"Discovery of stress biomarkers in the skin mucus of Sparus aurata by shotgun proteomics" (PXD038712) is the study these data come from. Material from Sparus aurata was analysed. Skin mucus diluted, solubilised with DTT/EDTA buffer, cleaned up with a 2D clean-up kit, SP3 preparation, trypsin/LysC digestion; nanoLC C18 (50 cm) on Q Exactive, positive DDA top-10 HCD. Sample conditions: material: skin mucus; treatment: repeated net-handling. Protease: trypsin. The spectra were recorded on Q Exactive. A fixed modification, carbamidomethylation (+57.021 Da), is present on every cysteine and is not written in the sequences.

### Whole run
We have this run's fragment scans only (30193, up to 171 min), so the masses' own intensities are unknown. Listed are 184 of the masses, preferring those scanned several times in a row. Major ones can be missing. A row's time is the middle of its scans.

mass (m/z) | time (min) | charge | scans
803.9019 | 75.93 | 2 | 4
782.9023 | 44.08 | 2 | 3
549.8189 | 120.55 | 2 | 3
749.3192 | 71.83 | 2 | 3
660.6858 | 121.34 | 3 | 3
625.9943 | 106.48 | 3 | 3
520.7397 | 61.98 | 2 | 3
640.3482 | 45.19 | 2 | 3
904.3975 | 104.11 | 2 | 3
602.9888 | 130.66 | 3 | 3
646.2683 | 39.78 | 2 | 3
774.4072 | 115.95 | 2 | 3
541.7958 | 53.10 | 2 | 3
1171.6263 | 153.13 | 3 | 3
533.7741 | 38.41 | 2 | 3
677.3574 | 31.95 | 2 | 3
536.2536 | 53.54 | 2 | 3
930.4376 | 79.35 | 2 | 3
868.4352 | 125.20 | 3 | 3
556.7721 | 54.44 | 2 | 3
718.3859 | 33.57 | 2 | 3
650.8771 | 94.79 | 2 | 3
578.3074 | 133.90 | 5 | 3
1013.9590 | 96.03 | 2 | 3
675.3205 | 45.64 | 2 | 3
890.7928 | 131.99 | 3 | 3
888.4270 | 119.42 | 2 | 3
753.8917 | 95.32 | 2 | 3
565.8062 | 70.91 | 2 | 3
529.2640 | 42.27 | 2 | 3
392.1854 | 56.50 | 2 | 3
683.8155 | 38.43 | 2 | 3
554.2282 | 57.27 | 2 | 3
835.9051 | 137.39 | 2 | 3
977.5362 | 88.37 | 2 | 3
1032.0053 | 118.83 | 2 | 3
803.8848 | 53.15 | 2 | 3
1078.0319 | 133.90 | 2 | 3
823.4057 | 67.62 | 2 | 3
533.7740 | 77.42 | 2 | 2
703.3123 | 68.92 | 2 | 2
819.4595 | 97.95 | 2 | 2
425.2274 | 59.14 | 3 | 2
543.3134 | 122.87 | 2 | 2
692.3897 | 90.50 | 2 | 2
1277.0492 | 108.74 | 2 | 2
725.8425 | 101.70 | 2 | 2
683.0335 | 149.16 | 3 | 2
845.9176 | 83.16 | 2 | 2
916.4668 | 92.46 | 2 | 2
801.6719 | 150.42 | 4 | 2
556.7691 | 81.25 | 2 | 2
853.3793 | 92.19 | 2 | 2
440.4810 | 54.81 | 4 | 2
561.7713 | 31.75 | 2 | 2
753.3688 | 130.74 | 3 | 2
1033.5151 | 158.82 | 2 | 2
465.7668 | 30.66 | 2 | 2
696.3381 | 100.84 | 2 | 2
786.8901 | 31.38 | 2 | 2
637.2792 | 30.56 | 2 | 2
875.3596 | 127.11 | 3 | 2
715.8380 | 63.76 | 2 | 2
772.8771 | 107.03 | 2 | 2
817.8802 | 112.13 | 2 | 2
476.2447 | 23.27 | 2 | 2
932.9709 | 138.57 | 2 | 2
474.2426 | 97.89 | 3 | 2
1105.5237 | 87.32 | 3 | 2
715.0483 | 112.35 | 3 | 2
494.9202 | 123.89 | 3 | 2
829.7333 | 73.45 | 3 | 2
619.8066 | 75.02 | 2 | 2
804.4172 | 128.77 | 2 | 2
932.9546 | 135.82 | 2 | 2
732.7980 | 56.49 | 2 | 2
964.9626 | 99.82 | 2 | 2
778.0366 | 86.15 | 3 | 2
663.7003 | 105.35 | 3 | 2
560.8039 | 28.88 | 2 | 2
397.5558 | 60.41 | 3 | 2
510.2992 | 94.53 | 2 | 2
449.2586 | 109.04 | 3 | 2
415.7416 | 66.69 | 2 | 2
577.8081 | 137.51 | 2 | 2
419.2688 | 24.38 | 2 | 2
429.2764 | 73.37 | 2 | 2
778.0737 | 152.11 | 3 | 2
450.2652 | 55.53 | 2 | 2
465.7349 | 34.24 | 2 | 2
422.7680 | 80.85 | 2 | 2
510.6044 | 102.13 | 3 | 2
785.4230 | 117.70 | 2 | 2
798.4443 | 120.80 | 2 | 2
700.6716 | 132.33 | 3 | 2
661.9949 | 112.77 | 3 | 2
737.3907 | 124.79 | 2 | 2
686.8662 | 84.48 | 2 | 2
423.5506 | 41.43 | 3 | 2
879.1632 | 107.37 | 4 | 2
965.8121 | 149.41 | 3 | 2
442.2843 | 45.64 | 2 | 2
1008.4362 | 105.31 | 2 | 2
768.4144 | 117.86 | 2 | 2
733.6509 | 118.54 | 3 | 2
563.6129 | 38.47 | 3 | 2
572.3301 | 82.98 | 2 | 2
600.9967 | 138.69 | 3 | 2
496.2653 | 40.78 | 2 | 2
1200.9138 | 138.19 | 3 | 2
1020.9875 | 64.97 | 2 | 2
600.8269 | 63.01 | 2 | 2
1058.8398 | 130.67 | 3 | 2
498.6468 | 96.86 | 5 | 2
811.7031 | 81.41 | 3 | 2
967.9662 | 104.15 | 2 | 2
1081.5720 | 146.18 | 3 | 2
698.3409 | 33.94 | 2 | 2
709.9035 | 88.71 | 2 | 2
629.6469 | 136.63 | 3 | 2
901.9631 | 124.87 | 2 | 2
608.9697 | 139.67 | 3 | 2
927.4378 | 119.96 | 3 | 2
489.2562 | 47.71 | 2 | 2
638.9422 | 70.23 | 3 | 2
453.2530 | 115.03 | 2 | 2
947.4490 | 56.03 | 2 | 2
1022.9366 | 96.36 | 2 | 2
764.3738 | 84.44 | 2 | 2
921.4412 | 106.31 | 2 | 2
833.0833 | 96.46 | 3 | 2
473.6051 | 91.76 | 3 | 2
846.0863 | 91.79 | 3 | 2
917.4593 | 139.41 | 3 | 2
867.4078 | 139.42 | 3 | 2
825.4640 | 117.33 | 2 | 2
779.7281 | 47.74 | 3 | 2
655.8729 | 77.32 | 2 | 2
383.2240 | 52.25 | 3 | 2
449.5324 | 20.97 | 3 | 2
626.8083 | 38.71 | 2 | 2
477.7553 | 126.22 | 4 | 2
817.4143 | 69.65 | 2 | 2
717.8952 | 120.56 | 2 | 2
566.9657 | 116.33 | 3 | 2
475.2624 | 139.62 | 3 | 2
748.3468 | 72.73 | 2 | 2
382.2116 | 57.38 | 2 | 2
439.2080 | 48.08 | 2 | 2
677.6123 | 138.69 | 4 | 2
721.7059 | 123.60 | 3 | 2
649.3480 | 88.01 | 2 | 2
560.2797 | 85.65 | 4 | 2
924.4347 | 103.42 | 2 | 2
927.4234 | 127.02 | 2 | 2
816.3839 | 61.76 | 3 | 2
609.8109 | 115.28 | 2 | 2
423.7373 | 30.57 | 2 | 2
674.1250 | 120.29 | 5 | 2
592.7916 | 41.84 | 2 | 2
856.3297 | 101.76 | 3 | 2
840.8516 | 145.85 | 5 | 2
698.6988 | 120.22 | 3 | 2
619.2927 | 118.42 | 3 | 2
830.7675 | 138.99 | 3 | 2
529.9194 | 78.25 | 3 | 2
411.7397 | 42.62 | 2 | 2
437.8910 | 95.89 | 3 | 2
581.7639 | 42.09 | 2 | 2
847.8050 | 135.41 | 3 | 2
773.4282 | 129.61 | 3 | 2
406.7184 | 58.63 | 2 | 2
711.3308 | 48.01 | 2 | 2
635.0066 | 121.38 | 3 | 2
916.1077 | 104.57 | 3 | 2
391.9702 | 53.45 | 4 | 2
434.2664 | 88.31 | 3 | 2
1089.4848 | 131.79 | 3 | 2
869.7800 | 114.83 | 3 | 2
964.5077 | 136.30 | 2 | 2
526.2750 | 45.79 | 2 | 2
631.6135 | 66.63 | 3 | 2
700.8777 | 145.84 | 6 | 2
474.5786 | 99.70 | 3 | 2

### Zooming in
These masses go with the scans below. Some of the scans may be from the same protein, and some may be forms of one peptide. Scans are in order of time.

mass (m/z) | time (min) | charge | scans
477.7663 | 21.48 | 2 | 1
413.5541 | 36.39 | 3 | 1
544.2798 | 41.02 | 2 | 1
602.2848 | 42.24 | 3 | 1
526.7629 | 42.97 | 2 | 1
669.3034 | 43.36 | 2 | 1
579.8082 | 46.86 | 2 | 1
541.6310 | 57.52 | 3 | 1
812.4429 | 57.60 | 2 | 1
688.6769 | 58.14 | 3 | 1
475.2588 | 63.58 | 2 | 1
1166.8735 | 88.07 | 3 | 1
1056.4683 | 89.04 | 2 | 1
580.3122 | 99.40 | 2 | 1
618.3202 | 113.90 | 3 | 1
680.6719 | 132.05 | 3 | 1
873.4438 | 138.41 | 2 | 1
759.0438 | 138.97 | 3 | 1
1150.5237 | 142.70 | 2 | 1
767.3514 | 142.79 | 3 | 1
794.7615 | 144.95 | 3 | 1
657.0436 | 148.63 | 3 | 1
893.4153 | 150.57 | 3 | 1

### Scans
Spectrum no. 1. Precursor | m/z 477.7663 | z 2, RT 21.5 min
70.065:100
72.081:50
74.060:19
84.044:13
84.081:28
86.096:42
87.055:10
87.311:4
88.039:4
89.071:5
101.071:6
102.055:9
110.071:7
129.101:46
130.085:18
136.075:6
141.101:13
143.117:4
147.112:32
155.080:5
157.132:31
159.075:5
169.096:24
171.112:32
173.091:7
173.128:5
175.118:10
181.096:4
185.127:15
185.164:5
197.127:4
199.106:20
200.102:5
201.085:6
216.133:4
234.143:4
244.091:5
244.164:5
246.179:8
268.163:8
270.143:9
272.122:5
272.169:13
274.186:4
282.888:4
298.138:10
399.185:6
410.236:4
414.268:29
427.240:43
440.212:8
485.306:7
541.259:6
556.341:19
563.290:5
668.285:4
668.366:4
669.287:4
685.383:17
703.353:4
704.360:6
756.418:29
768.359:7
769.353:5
Annotation: P immonium (70.065) | V immonium (72.081) | a1 (74.060) | E-H2O immonium (84.044) | K-NH3 immonium (84.081) | E immonium (102.055) | y1-H2O (129.101) | y1-NH3 (130.085) | PA-CO internal (141.101) | y1 (147.112) | PA internal (169.096) | a2 (171.112) | AE-CO internal (173.091) | b2-H2O (181.096) | b2 (199.106) | AE internal (201.085) | y2 (246.179) | PAV internal (268.163) | b3 (270.143) | AEA internal (272.122) | PAE internal (298.138) | b4 (399.185) | y4 (414.268) | y9^2 (427.240) | PAEAA internal (440.212) | y5 (485.306) | b6 (541.259) | y6 (556.341) | y7 (685.383) | y8 (756.418)
Best hit: TPAEAAPAVK
Match confidence: 0.99

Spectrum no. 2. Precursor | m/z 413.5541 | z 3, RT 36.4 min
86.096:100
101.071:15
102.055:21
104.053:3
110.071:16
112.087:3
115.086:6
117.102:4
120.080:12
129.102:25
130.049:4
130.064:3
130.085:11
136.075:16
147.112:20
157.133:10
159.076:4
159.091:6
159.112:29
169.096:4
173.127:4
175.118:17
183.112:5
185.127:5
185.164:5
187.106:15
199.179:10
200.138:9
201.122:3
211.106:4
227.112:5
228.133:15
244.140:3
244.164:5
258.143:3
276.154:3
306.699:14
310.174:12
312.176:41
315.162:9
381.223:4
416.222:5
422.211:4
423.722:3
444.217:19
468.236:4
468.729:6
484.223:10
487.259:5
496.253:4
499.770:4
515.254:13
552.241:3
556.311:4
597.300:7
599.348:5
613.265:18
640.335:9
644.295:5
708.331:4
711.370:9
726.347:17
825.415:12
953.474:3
Annotation: L/I immonium (86.096) | Q immonium (101.071) | E immonium (102.055) | H immonium (110.071) | R-NH3 immonium (112.087) | a2 (159.112) | b2-H2O (169.096) | y1 (175.118) | b2 (187.106) | VQ-CO internal (200.138) | VQ internal (228.133) | y2 (312.176) | SVQ internal (315.162) | y8-H2O^2 (468.236) | y8-NH3^2 (468.729) | y4 (484.223) | y5 (613.265) | y6-H2O (708.331) | y6 (726.347) | y7 (825.415) | y8 (953.474)
Best hit: VSVQVIEGDHR
Match confidence: 0.99

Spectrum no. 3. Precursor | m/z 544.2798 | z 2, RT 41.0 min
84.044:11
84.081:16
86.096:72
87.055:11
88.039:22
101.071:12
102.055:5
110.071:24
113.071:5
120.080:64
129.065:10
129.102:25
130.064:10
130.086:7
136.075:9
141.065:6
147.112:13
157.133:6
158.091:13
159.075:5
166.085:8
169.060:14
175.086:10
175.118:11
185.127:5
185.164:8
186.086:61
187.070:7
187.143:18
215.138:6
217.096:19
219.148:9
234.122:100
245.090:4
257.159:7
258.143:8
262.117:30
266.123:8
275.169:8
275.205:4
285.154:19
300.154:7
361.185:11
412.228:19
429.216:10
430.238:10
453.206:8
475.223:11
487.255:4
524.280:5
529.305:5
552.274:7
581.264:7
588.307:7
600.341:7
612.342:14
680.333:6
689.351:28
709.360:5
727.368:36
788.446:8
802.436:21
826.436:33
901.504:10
Annotation: Q-NH3 immonium (84.044) | K-NH3 immonium (84.081) | L/I immonium (86.096) | a1 (87.055) | D immonium (88.039) | Q immonium (101.071) | H immonium (110.071) | F immonium (120.080) | y1-H2O (129.102) | y1-NH3 (130.086) | y1 (147.112) | a2 (234.122) | b2-NH3 (245.090) | y2-H2O (257.159) | y2-NH3 (258.143) | b2 (262.117) | HQ internal (266.123) | y2 (275.169) | b3 (361.185) | y3 (412.228) | DSLH internal (453.206) | y8^2 (487.255) | y5 (612.342) | y6-H2O (709.360) | y6 (727.368) | y7 (826.436)
Best hit: NFVDSLHQK
Match confidence: 0.99

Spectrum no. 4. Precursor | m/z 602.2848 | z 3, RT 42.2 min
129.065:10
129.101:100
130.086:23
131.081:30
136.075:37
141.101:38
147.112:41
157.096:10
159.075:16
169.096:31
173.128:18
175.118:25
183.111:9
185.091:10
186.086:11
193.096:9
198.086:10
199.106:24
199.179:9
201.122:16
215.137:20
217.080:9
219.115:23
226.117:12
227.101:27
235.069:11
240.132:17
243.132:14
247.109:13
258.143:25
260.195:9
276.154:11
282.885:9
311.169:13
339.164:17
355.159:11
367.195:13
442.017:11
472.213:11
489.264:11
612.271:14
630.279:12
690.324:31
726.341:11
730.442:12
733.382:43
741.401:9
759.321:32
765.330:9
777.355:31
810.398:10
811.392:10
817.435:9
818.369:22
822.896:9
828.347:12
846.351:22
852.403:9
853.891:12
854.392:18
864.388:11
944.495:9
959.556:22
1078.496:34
Annotation: y1-H2O (129.101) | y1-NH3 (130.086) | y1 (147.112) | y2-NH3 (201.122) | y7^2 (367.195) | b4 (472.213) | y5 (489.264) | b6-H2O (612.271) | b6 (630.279) | y7 (733.382) | b7 (759.321) | b8-H2O (828.347) | b8 (846.351)
Best hit: READGTESPEPFAAEAK
Match confidence: 0.85

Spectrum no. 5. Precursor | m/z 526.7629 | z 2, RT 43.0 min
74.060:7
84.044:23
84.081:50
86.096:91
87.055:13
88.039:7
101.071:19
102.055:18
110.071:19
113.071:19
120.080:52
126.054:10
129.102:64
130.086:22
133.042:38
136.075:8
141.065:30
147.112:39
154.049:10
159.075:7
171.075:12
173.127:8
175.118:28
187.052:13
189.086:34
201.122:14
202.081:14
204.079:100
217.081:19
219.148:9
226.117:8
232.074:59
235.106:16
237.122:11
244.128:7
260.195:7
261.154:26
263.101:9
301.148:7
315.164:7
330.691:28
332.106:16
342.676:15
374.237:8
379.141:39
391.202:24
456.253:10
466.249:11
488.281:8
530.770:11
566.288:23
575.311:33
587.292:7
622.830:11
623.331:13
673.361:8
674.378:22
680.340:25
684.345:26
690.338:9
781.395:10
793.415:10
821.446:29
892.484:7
Annotation: K-NH3 immonium (84.081) | L/I immonium (86.096) | N immonium (87.055) | F immonium (120.080) | y1-H2O (129.102) | y1-NH3 (130.086) | a1 (133.042) | y1 (147.112) | SN internal (202.081) | a2 (204.079) | b2 (232.074) | y2-NH3 (244.128) | y2 (261.154) | VSN internal (301.148) | SNL internal (315.164) | y3 (374.237) | b3 (379.141) | y4 (488.281) | y5 (575.311) | y6 (674.378) | y7 (821.446) | y8 (892.484)
Best hit: CAFVSNLNK
Match confidence: 0.99

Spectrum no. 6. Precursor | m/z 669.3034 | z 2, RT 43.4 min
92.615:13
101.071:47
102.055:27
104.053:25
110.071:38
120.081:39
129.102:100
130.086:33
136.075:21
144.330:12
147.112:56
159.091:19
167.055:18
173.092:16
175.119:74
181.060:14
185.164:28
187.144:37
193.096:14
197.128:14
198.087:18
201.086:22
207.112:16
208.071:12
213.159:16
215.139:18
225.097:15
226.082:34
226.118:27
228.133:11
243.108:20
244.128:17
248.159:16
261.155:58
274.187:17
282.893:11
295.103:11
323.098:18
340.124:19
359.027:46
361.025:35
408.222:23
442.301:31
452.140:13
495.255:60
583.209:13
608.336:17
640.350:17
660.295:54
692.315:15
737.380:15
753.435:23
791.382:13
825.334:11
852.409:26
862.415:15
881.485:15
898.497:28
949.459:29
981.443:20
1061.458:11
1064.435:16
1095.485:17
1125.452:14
Annotation: a1 (101.071) | E immonium (102.055) | F immonium (120.081) | y1-H2O (129.102) | y1-NH3 (130.086) | y1 (147.112) | b2-H2O (225.097) | b2-NH3 (226.082) | b2 (243.108) | y2-NH3 (244.128) | y2 (261.155) | b3-NH3 (340.124) | y3 (408.222) | y4 (495.255) | b5-H2O (583.209) | y5 (608.336) | parent-H2O^2 (660.295) | y6 (737.380) | b7-H2O (825.334) | y7 (852.409) | y8 (981.443) | y9 (1095.485)
Best hit: QNNEDELSFNK
Match confidence: 0.99

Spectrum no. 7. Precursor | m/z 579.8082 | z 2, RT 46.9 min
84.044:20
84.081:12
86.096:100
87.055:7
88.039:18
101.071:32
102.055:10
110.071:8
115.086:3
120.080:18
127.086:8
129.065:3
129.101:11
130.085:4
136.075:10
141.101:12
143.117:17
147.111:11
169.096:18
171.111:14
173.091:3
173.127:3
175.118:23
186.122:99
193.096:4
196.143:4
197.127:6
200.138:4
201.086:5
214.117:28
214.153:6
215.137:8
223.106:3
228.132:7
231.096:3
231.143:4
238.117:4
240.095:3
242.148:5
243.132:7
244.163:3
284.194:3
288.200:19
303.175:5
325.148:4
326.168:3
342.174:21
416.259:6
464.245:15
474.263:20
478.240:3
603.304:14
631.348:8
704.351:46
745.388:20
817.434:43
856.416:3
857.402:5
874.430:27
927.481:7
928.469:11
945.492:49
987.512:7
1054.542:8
Annotation: E-H2O immonium (84.044) | L/I immonium (86.096) | a1 (87.055) | Q immonium (101.071) | E immonium (102.055) | y1 (175.118) | a2 (186.122) | LT-H2O internal (197.127) | VQ-CO internal (200.138) | b2 (214.117) | QL-CO internal (214.153) | LT internal (215.137) | VQ internal (228.132) | TE internal (231.096) | QL internal (242.148) | EI internal (243.132) | y2 (288.200) | b3-NH3 (325.148) | b3 (342.174) | y8-H2O^2 (464.245) | y4 (474.263) | y5 (603.304) | y6 (704.351) | y7 (817.434) | y8-H2O (927.481) | y8-NH3 (928.469) | y8 (945.492)
Best hit: NVQLTEGEIR
Match confidence: 0.99
Likely co-fragmented peptide: GLIENSQLQR (2+), giving b2 (171.111) | b3 (284.194) | y2 (303.175) | y3 (416.259) | y5 (631.348) | y6 (745.388) | y7 (874.430) | y8 (987.512)

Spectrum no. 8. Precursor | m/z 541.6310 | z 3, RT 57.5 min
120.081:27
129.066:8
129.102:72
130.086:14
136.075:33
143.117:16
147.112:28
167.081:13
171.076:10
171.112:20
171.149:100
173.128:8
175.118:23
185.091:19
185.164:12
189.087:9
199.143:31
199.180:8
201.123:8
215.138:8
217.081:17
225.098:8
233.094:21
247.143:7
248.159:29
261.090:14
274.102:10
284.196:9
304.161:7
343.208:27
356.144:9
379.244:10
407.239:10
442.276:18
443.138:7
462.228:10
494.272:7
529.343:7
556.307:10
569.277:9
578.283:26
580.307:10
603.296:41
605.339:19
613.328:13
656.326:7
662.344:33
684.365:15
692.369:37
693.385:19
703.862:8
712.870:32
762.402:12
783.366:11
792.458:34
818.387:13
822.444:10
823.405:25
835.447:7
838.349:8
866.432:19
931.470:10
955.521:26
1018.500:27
Annotation: y1-H2O (129.102) | y1-NH3 (130.086) | y1 (147.112) | a2 (171.149) | b2 (199.143) | y2 (248.159) | PEE internal (356.144) | LGVH internal (407.239) | y10-H2O^2 (569.277) | y10^2 (578.283) | y5 (603.296) | y12^2 (656.326) | y13-H2O^2 (703.862) | y13^2 (712.870) | y14^2 (762.402) | y7 (818.387) | y8 (931.470) | y9 (1018.500)
Best hit: VVLGVHSLSQPEETK
Match confidence: 0.99

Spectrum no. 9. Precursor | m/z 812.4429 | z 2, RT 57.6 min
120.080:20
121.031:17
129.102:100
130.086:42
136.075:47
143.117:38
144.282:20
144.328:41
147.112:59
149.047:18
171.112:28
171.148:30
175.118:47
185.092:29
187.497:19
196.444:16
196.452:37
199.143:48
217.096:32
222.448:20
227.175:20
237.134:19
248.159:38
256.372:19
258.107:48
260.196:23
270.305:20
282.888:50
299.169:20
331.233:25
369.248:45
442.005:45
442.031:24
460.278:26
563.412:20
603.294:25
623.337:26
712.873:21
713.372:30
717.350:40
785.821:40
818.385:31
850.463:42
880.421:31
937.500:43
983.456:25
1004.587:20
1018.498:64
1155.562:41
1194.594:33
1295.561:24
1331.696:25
Annotation: y1-H2O (129.102) | y1-NH3 (130.086) | y1 (147.112) | a2 (171.148) | b2 (199.143) | y2 (248.159) | b4 (369.248) | y5 (603.294) | y13^2 (712.873) | y13^2 iso1 (713.372) | y7 (818.385) | y9 (1018.498) | y10 (1155.562)
Best hit: VVLGVHSLSQPEETK at M+1
Match confidence: 0.99

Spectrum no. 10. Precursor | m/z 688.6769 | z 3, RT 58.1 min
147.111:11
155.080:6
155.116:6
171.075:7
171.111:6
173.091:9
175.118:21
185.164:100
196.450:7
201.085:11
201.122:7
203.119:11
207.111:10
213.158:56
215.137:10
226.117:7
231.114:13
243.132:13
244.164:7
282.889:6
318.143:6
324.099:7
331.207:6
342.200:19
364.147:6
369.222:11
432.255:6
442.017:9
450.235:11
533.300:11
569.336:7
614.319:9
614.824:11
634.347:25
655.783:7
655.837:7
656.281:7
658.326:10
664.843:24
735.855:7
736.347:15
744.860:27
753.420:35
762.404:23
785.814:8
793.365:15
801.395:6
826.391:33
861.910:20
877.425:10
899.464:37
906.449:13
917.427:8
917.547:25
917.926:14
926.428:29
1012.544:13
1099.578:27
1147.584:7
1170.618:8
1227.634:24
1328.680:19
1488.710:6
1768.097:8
Annotation: EA-CO internal (173.091) | y1 (175.118) | a2 (185.164) | EA internal (201.085) | SL internal (201.122) | b2 (213.158) | IE-CO internal (215.137) | IE internal (243.132) | YC internal (324.099) | y3 (331.207) | b3 (342.200) | EAY internal (364.147) | y4 (432.255) | y8^2 (450.235) | y5 (533.300) | y12^2 (614.319) | y12^2 iso1 (614.824) | y6 (634.347) | y13-H2O^2 (655.837) | y13^2 (664.843) | y14-H2O^2 (735.855) | y14-NH3^2 (736.347) | y14^2 (744.860) | y7 (762.404) | y15^2 (826.391) | y16^2 (861.910) | y8 (899.464) | y17-H2O^2 (917.427) | y17-H2O^2 iso1 (917.926) | y17^2 (926.428) | y9 (1012.544) | y10 (1099.578) | y11 (1170.618) | y12 (1227.634) | y13 (1328.680) | y14 (1488.710)
Best hit: VIEAYCTGASLHQTTTGVR
Match confidence: 0.99

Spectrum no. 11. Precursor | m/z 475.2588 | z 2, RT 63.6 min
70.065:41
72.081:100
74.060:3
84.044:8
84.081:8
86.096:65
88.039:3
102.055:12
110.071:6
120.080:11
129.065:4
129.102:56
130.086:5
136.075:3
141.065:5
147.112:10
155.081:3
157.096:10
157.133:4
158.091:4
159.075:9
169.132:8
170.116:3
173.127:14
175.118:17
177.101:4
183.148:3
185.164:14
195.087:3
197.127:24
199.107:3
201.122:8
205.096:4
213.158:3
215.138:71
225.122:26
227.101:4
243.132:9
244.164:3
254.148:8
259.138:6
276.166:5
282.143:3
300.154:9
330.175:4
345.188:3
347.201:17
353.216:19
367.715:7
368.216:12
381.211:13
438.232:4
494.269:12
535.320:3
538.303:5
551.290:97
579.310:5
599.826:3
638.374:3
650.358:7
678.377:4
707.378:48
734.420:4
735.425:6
Annotation: V immonium (72.081) | T immonium (74.060) | E-H2O immonium (84.044) | L/I immonium (86.096) | a1 (102.055) | F immonium (120.080) | GV-CO internal (129.102) | GV internal (157.096) | y1-NH3 (158.091) | y1 (175.118) | GF-CO internal (177.101) | GF internal (205.096) | a2 (215.138) | b2-H2O (225.122) | b2 (243.132) | y2-NH3 (259.138) | y2 (276.166) | b3-H2O (282.143) | b3 (300.154) | y3-NH3 (330.175) | y7-H2O^2 (345.188) | y3 (347.201) | b4-H2O (381.211) | b5-H2O (438.232) | y4 (494.269) | y5 (551.290) | y6 (650.358) | y7 (707.378)
Best hit: ELGVGFATR
Match confidence: 0.99

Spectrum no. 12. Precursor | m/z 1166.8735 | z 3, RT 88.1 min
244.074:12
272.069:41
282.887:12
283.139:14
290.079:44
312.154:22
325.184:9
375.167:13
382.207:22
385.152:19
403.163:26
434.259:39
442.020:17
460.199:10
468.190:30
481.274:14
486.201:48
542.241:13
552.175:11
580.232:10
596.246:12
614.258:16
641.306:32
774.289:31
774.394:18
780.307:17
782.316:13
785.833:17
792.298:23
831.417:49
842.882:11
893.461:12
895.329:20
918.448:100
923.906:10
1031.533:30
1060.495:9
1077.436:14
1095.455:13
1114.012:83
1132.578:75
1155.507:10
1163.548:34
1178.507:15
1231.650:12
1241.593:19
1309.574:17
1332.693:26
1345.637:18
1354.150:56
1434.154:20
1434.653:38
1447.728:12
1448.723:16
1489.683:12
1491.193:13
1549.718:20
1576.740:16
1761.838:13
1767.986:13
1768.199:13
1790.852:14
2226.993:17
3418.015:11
Annotation: b2-H2O (272.069) | PQG internal (283.139) | b2 (290.079) | a3 (375.167) | PQGV internal (382.207) | b3-H2O (385.152) | b3 (403.163) | y4 (434.259) | PQGVV internal (481.274) | b4-H2O (486.201) | b5-H2O (614.258) | b6-H2O (774.289) | y7 (774.394) | b6 (792.298) | y8 (831.417) | y9 (918.448) | y10 (1031.533) | y21^2 (1114.012) | y11 (1132.578) | y22^2 (1163.548) | y12 (1231.650) | y24^2 (1241.593) | y13 (1332.693) | y26-NH3^2 (1345.637) | y26^2 (1354.150) | y27^2 (1434.154) | y27^2 iso1 (1434.653) | y14 (1447.728) | y14 iso1 (1448.723) | y28-NH3^2 (1489.683) | y17 (1761.838)
Best hit: ECLTQCPQGVVPACHNAEDTVTISGPQDSISK
Match confidence: 0.99

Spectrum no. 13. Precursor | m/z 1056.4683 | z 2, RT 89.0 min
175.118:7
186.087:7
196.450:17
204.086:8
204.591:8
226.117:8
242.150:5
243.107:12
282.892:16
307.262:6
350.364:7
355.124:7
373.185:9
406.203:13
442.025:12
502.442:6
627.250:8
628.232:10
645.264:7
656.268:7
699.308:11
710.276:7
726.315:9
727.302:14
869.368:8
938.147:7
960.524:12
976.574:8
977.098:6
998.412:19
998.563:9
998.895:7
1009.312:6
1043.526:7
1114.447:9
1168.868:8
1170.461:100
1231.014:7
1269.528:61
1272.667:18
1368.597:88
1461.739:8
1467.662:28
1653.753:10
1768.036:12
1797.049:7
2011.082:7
Annotation: y1 (175.118) | b2 (186.087) | b3 (243.107) | b4-NH3 (355.124) | SWV internal (373.185) | y4 (406.203) | b6-H2O (627.250) | b6-NH3 (628.232) | b6 (645.264) | b7-H2O (726.315) | b7-NH3 (727.302) | y8 (869.368) | y9 (998.412) | y11 (1170.461) | y12 (1269.528) | y13 (1368.597) | y14 (1467.662) | y15 (1653.753)
Best hit: ANGESWVVVGDENYGEGSSR
Match confidence: 0.99

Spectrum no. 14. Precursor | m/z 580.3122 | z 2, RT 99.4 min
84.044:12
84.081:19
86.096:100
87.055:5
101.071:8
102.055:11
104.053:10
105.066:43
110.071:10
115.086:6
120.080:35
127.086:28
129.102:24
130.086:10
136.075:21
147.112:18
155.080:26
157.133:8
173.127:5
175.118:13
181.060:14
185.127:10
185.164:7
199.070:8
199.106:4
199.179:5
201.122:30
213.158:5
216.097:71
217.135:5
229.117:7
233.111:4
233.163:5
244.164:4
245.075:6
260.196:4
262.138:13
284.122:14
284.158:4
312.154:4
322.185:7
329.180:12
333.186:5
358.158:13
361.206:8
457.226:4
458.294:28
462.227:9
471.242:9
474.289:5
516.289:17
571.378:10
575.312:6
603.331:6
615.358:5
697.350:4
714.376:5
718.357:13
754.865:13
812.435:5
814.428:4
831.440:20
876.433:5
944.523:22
Annotation: E-H2O immonium (84.044) | K-NH3 immonium (84.081) | L/I immonium (86.096) | Q immonium (101.071) | E immonium (102.055) | y1-H2O (129.102) | y1-NH3 (130.086) | y1 (147.112) | b2-NH3 (199.070) | b2 (216.097) | y2 (262.138) | b3-NH3 (312.154) | b3 (329.180) | LDE internal (358.158) | y3 (361.206) | DELV internal (457.226) | LLDE internal (471.242) | y4 (474.289) | y5 (603.331) | y6 (718.357) | y7 (831.440) | y8 (944.523)
Best hit: SQLLDELVDK
Match confidence: 0.99

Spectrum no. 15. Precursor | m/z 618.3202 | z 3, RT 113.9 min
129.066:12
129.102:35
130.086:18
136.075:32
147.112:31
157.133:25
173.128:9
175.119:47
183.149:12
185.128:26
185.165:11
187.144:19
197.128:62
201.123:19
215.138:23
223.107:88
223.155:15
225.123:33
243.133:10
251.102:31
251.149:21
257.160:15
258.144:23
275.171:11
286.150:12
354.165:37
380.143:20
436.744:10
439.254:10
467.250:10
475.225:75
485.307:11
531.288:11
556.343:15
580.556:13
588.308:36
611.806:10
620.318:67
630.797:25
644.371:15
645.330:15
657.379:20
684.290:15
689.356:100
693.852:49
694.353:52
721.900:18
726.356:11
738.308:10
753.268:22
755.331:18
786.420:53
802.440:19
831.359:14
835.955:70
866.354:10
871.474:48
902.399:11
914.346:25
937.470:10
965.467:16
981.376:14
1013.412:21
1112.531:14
Annotation: no assignments
Best hit: no confident match

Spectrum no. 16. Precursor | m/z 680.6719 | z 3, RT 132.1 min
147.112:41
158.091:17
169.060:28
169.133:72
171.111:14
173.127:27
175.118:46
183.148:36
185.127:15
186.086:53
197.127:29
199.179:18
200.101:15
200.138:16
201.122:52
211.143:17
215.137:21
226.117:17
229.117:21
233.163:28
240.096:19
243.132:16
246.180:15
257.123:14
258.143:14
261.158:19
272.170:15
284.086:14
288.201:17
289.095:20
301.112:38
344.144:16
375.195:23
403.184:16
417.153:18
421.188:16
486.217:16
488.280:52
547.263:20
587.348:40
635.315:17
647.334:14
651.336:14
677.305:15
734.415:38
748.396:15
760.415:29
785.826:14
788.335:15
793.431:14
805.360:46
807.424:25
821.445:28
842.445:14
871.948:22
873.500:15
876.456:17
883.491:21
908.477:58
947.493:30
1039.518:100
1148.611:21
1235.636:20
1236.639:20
Annotation: y1-NH3 (158.091) | y1 (175.118) | a2 (233.163) | b2 (261.158) | y3 (375.195) | CQQ internal (417.153) | b3 (421.188) | y4 (488.280) | y5 (587.348) | b5 (677.305) | y6 (734.415) | b6-NH3 (788.335) | b6 (805.360) | y7 (821.445) | y8 (908.477) | y9 (1039.518) | y11 (1235.636) | y11 iso1 (1236.639)
Best hit: FLCQQQPVMSSFVLAER
Match confidence: 0.99

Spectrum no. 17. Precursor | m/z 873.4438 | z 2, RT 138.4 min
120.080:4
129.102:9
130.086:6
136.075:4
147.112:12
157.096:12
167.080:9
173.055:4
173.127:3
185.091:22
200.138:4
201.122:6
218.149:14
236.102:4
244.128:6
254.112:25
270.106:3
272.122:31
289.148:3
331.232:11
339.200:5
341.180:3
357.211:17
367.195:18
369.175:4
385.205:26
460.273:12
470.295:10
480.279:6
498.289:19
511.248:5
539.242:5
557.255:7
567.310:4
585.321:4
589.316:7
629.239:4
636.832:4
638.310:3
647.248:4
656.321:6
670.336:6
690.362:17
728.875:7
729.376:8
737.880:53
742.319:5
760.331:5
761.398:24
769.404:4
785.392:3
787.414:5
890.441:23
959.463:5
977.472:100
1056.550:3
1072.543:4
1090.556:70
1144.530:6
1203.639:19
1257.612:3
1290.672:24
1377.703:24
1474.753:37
Annotation: y1-H2O (129.102) | y1-NH3 (130.086) | y1 (147.112) | PS-CO internal (157.096) | PS-H2O internal (167.080) | b2 (173.055) | PS internal (185.091) | y2-H2O (200.138) | y2-NH3 (201.122) | y2 (218.149) | a3 (244.128) | b3-H2O (254.112) | b3 (272.122) | y3 (331.232) | a4 (341.180) | b4 (369.175) | PSSL internal (385.205) | y4 (460.273) | PSSLL internal (498.289) | PSSLLS internal (585.321) | y5 (589.316) | y12-H2O^2 (636.832) | b7-H2O (638.310) | b7 (656.321) | y6 (690.362) | y14-H2O^2 (728.875) | y14-H2O^2 iso1 (729.376) | y14^2 (737.880) | y7 (761.398) | b8 (769.404) | y15^2 (787.414) | y8 (890.441) | y9-H2O (959.463) | y9 (977.472) | y10-H2O (1072.543) | y10 (1090.556) | y11 (1203.639) | y12 (1290.672) | y13 (1377.703) | y14 (1474.753)
Best hit: GDVPSSLLSEATEELAK
Match confidence: 0.99

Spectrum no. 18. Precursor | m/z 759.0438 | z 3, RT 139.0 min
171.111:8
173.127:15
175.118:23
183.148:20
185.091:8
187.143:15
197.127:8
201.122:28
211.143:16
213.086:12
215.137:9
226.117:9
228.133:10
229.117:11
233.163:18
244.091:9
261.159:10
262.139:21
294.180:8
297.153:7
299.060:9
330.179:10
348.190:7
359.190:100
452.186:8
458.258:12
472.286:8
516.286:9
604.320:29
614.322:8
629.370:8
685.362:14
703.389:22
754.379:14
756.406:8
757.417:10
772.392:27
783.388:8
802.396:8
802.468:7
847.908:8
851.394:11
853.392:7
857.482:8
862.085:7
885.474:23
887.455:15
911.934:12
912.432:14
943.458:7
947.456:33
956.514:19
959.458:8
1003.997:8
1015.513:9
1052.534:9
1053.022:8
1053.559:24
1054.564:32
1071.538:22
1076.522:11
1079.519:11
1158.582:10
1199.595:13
Annotation: y2 (262.139) | y3 (359.190) | y4 (458.258) | b6 (614.322) | b7 (685.362) | b8-H2O (754.379) | b8 (772.392) | y7-H2O (783.388) | a9 (857.482) | b9 (885.474) | y8-NH3 (912.432) | y17-H2O^2 (943.458) | b10 (956.514) | b11 (1071.538) | y9 (1076.522) | b12 (1199.595)
Best hit: TGRGEIASLADQFQDDLVPDK
Match confidence: 0.99
Likely co-fragmented peptide: FINDQYEAYLQEEININR (3+), giving y1 (175.118) | b2 (261.159) | y4 (516.286) | y5 (629.370) | y7 (887.455) | y8 (1015.513)

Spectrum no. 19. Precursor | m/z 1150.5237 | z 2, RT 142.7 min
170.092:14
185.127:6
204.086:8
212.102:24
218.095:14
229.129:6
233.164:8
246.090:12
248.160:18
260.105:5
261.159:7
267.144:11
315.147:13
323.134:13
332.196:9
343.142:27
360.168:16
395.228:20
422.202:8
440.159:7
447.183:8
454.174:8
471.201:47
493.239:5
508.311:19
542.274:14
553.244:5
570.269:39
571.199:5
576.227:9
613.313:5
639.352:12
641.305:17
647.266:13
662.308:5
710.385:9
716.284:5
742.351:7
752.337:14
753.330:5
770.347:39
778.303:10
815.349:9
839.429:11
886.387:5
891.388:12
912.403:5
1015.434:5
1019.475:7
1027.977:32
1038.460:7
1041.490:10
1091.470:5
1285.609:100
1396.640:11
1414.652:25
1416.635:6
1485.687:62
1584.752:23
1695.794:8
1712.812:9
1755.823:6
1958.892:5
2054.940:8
Annotation: PGG internal (212.102) | a2 (218.095) | LF-CO internal (233.164) | b2 (246.090) | y2 (248.160) | MQ internal (260.105) | LF internal (261.159) | a3 (315.147) | b3 (343.142) | y3 (395.228) | b5-NH3 (440.159) | PFSD internal (447.183) | PGGMQ internal (471.201) | y4 (508.311) | PGGMQV internal (570.269) | b6-NH3 (571.199) | PFSDE internal (576.227) | y5 (639.352) | PFSDEA internal (647.266) | y6 (710.385) | b7 (716.284) | b8 (815.349) | y7 (839.429) | b9 (886.387) | b10 (1015.434) | y19^2 (1027.977) | y9 (1041.490) | y11 (1285.609) | y12-H2O (1396.640) | y12 (1414.652) | y13 (1485.687) | y14 (1584.752) | y15-NH3 (1695.794) | y15 (1712.812) | y19 (2054.940)
Best hit: NMPGGMQVAEPFSDEAMLFTK
Match confidence: 0.99

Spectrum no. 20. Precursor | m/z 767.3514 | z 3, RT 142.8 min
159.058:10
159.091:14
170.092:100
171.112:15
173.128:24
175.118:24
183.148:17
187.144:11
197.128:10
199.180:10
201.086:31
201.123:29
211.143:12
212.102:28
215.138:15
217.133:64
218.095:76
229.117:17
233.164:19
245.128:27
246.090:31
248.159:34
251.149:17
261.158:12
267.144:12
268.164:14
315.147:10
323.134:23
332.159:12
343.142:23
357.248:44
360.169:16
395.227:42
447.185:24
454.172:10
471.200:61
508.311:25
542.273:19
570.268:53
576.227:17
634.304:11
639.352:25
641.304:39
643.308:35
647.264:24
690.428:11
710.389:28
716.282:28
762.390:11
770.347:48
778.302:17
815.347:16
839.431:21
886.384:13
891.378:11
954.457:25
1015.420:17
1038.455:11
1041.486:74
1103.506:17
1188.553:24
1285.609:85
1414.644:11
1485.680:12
Same neutral mass as scan 19, at another charge and at about the same time. The peaks in common include scan 19's y4, y5, y6, y7, y9, y11, y12 and y13.
Annotation: PGG internal (212.102) | a2 (218.095) | b2 (246.090) | y2 (248.159) | a3 (315.147) | PFS internal (332.159) | b3 (343.142) | y3 (395.227) | PFSD internal (447.185) | PGGMQ internal (471.200) | y4 (508.311) | PGGMQV internal (570.268) | PFSDE internal (576.227) | y11-H2O^2 (634.304) | y5 (639.352) | y11^2 (643.308) | PFSDEA internal (647.264) | y6 (710.389) | b7 (716.282) | b8 (815.347) | y7 (839.431) | b9 (886.384) | y8 (954.457) | b10 (1015.420) | y9 (1041.486) | y10 (1188.553) | y11 (1285.609) | y12 (1414.644) | y13 (1485.680)
Best hit: NMPGGMQVAEPFSDEAMLFTK
Match confidence: 0.99

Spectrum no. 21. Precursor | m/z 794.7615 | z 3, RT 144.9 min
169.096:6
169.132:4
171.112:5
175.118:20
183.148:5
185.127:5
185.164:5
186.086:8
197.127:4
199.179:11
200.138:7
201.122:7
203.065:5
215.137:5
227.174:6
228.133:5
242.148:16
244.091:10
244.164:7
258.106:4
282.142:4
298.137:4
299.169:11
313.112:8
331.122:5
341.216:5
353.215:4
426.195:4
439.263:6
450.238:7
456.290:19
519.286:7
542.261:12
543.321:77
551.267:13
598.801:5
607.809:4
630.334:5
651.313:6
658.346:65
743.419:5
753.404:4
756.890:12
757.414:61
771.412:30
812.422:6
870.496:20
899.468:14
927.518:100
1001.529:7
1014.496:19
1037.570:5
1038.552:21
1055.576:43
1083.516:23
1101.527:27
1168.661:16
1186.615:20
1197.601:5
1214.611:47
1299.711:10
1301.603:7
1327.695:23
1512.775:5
Annotation: PA internal (169.096) | GL internal (171.112) | y1 (175.118) | AL internal (185.127) | QG internal (186.086) | LL-CO internal (199.179) | SL internal (201.122) | DS internal (203.065) | LL internal (227.174) | LQ internal (242.148) | QD internal (244.091) | LQG internal (299.169) | QDS-H2O internal (313.112) | QDS internal (331.122) | y4-NH3 (439.263) | b7^2 (450.238) | y4 (456.290) | y10-H2O^2 (519.286) | b9-H2O^2 (542.261) | y5 (543.321) | b9^2 (551.267) | b10-H2O^2 (598.801) | b10^2 (607.809) | y6 (658.346) | a6 (743.419) | b6-H2O (753.404) | b13^2 (756.890) | y7 (757.414) | b6 (771.412) | y8 (870.496) | b7 (899.468) | y9 (927.518) | b8 (1014.496) | y10-H2O (1037.570) | y10-NH3 (1038.552) | y10 (1055.576) | b9-H2O (1083.516) | b9 (1101.527) | y11 (1168.661) | a10 (1186.615) | b10 (1214.611) | b11 (1327.695) | b13 (1512.775)
Best hit: ERVCLLQDSLLQGLVDSPALR
Match confidence: 0.99

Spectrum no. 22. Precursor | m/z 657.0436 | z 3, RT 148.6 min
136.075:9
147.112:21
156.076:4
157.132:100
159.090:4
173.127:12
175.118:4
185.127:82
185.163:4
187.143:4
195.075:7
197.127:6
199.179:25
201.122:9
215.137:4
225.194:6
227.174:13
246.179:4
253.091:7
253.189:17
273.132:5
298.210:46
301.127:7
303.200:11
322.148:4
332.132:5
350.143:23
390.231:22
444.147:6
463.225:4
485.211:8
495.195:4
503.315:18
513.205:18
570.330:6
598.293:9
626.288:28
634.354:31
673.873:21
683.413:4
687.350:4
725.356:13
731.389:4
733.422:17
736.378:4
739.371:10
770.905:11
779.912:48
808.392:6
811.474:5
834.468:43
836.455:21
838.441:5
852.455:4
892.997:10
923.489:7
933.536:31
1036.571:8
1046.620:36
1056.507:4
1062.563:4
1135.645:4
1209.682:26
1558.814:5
Annotation: Y immonium (136.075) | y1 (147.112) | a2 (157.132) | VT-CO internal (173.127) | b2 (185.127) | LL-CO internal (199.179) | VT internal (201.122) | LL internal (227.174) | y2 (246.179) | DH internal (253.091) | HY-CO internal (273.132) | b3 (298.210) | HY internal (301.127) | y3 (303.200) | PDH internal (350.143) | y4 (390.231) | LPDH internal (463.225) | y5 (503.315) | PDHY internal (513.205) | PDHYL internal (626.288) | y6 (634.354) | y12^2 (673.873) | PDHYLV internal (725.356) | y13^2 (731.389) | y7 (733.422) | y14-H2O^2 (770.905) | y14^2 (779.912) | y8 (834.468) | y15^2 (836.455) | y16^2 (892.997) | b8 (923.489) | y9 (933.536) | b9 (1036.571) | y10 (1046.620) | b10 (1135.645) | y11 (1209.682) | y14 (1558.814)
Best hit: ALLLPDHYLVTVMLSGVK
Match confidence: 0.99

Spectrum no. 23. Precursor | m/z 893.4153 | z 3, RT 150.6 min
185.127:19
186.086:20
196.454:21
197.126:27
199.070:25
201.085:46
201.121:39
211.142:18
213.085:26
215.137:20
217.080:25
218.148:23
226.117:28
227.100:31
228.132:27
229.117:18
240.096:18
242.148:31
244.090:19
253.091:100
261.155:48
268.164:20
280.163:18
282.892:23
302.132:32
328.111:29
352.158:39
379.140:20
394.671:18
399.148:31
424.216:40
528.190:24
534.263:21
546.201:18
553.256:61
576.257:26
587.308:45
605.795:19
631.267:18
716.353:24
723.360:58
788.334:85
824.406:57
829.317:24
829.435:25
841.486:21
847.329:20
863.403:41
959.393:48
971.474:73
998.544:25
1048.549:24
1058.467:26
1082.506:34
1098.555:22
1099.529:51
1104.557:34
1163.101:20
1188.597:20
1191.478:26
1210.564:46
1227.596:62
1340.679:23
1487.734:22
Annotation: AL internal (185.127) | b2-H2O (199.070) | EA internal (201.085) | b2 (217.080) | IQ internal (242.148) | y2 (261.155) | AET internal (302.132) | b3-H2O (328.111) | CAF internal (379.140) | b4-H2O (399.148) | y3 (424.216) | b5-H2O (528.190) | b5 (546.201) | y4 (553.256) | y10-NH3^2 (605.795) | y6 (723.360) | y7 (824.406) | b8-H2O (829.317) | b8 (847.329) | y8 (971.474) | y9-NH3 (1082.506) | y9 (1099.529) | b11 (1191.478) | y10-NH3 (1210.564) | y10 (1227.596) | y11 (1340.679) | y12 (1487.734)
Best hit: ESEAETEALCAFIQQFTGIEYNK
Match confidence: 0.99

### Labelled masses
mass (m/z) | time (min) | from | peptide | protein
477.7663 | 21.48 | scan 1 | TPAEAAPAVK | SYMPK
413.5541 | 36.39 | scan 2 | VSVQVIEGDHR | FASN
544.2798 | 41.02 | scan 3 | NFVDSLHQK | SND1
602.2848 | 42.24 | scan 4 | READGTESPEPFAAEAK | SND1
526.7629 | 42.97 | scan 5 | CAFVSNLNK | FASN
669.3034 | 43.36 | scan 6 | QNNEDELSFNK | ARHGEF6
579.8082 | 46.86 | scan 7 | NVQLTEGEIR | ppp1caa
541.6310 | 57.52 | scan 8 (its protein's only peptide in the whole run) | VVLGVHSLSQPEETK | cfd (rests on one peptide)
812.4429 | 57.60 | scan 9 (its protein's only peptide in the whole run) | VVLGVHSLSQPEETK at M+1 | cfd (rests on one peptide)
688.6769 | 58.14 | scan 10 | VIEAYCTGASLHQTTTGVR | ARHGEF6
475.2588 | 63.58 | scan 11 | ELGVGFATR | H-FABP
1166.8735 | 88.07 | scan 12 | ECLTQCPQGVVPACHNAEDTVTISGPQDSISK | FASN
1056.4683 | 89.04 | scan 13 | ANGESWVVVGDENYGEGSSR | ACO2
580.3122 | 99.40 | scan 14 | SQLLDELVDK | STAG2
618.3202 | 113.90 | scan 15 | unassigned | -
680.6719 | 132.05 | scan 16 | FLCQQQPVMSSFVLAER | FASN
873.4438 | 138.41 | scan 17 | GDVPSSLLSEATEELAK | MIF
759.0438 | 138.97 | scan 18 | TGRGEIASLADQFQDDLVPDK | ACO2
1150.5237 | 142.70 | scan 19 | NMPGGMQVAEPFSDEAMLFTK | SND1
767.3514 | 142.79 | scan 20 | NMPGGMQVAEPFSDEAMLFTK | SND1
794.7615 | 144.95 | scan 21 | ERVCLLQDSLLQGLVDSPALR | FASN
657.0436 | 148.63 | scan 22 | ALLLPDHYLVTVMLSGVK | SND1
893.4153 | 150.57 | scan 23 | ESEAETEALCAFIQQFTGIEYNK | FASN

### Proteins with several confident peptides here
- Scans 2, 5, 12, 16, 21 and 23: 6 peptides of Fatty acid synthase (FASN, A0A671VHI1). These scans cover residues 629-660, 1213-1233, 1482-1490, 2107-2123, 2362-2384 and 2474-2484 of its 2513 residues.
- Scans 3, 4, 19, 20 and 22: 4 peptides of Staphylococcal nuclease domain-containing protein (SND1, A0A671Z3A8). These scans cover residues 185-193, 210-227, 233-249 and 567-587 of its 911 residues.
- Scans 6 and 10: 2 peptides of Rac/Cdc42 guanine nucleotide exchange factor 6 (ARHGEF6, A0A671UXJ8). These scans cover residues 140-150 and 629-647 of its 741 residues.
- Scans 13 and 18: 2 peptides of Aconitate hydratase, mitochondrial (ACO2, A0A671VX76). These scans cover residues 364-384 and 706-725 of its 863 residues.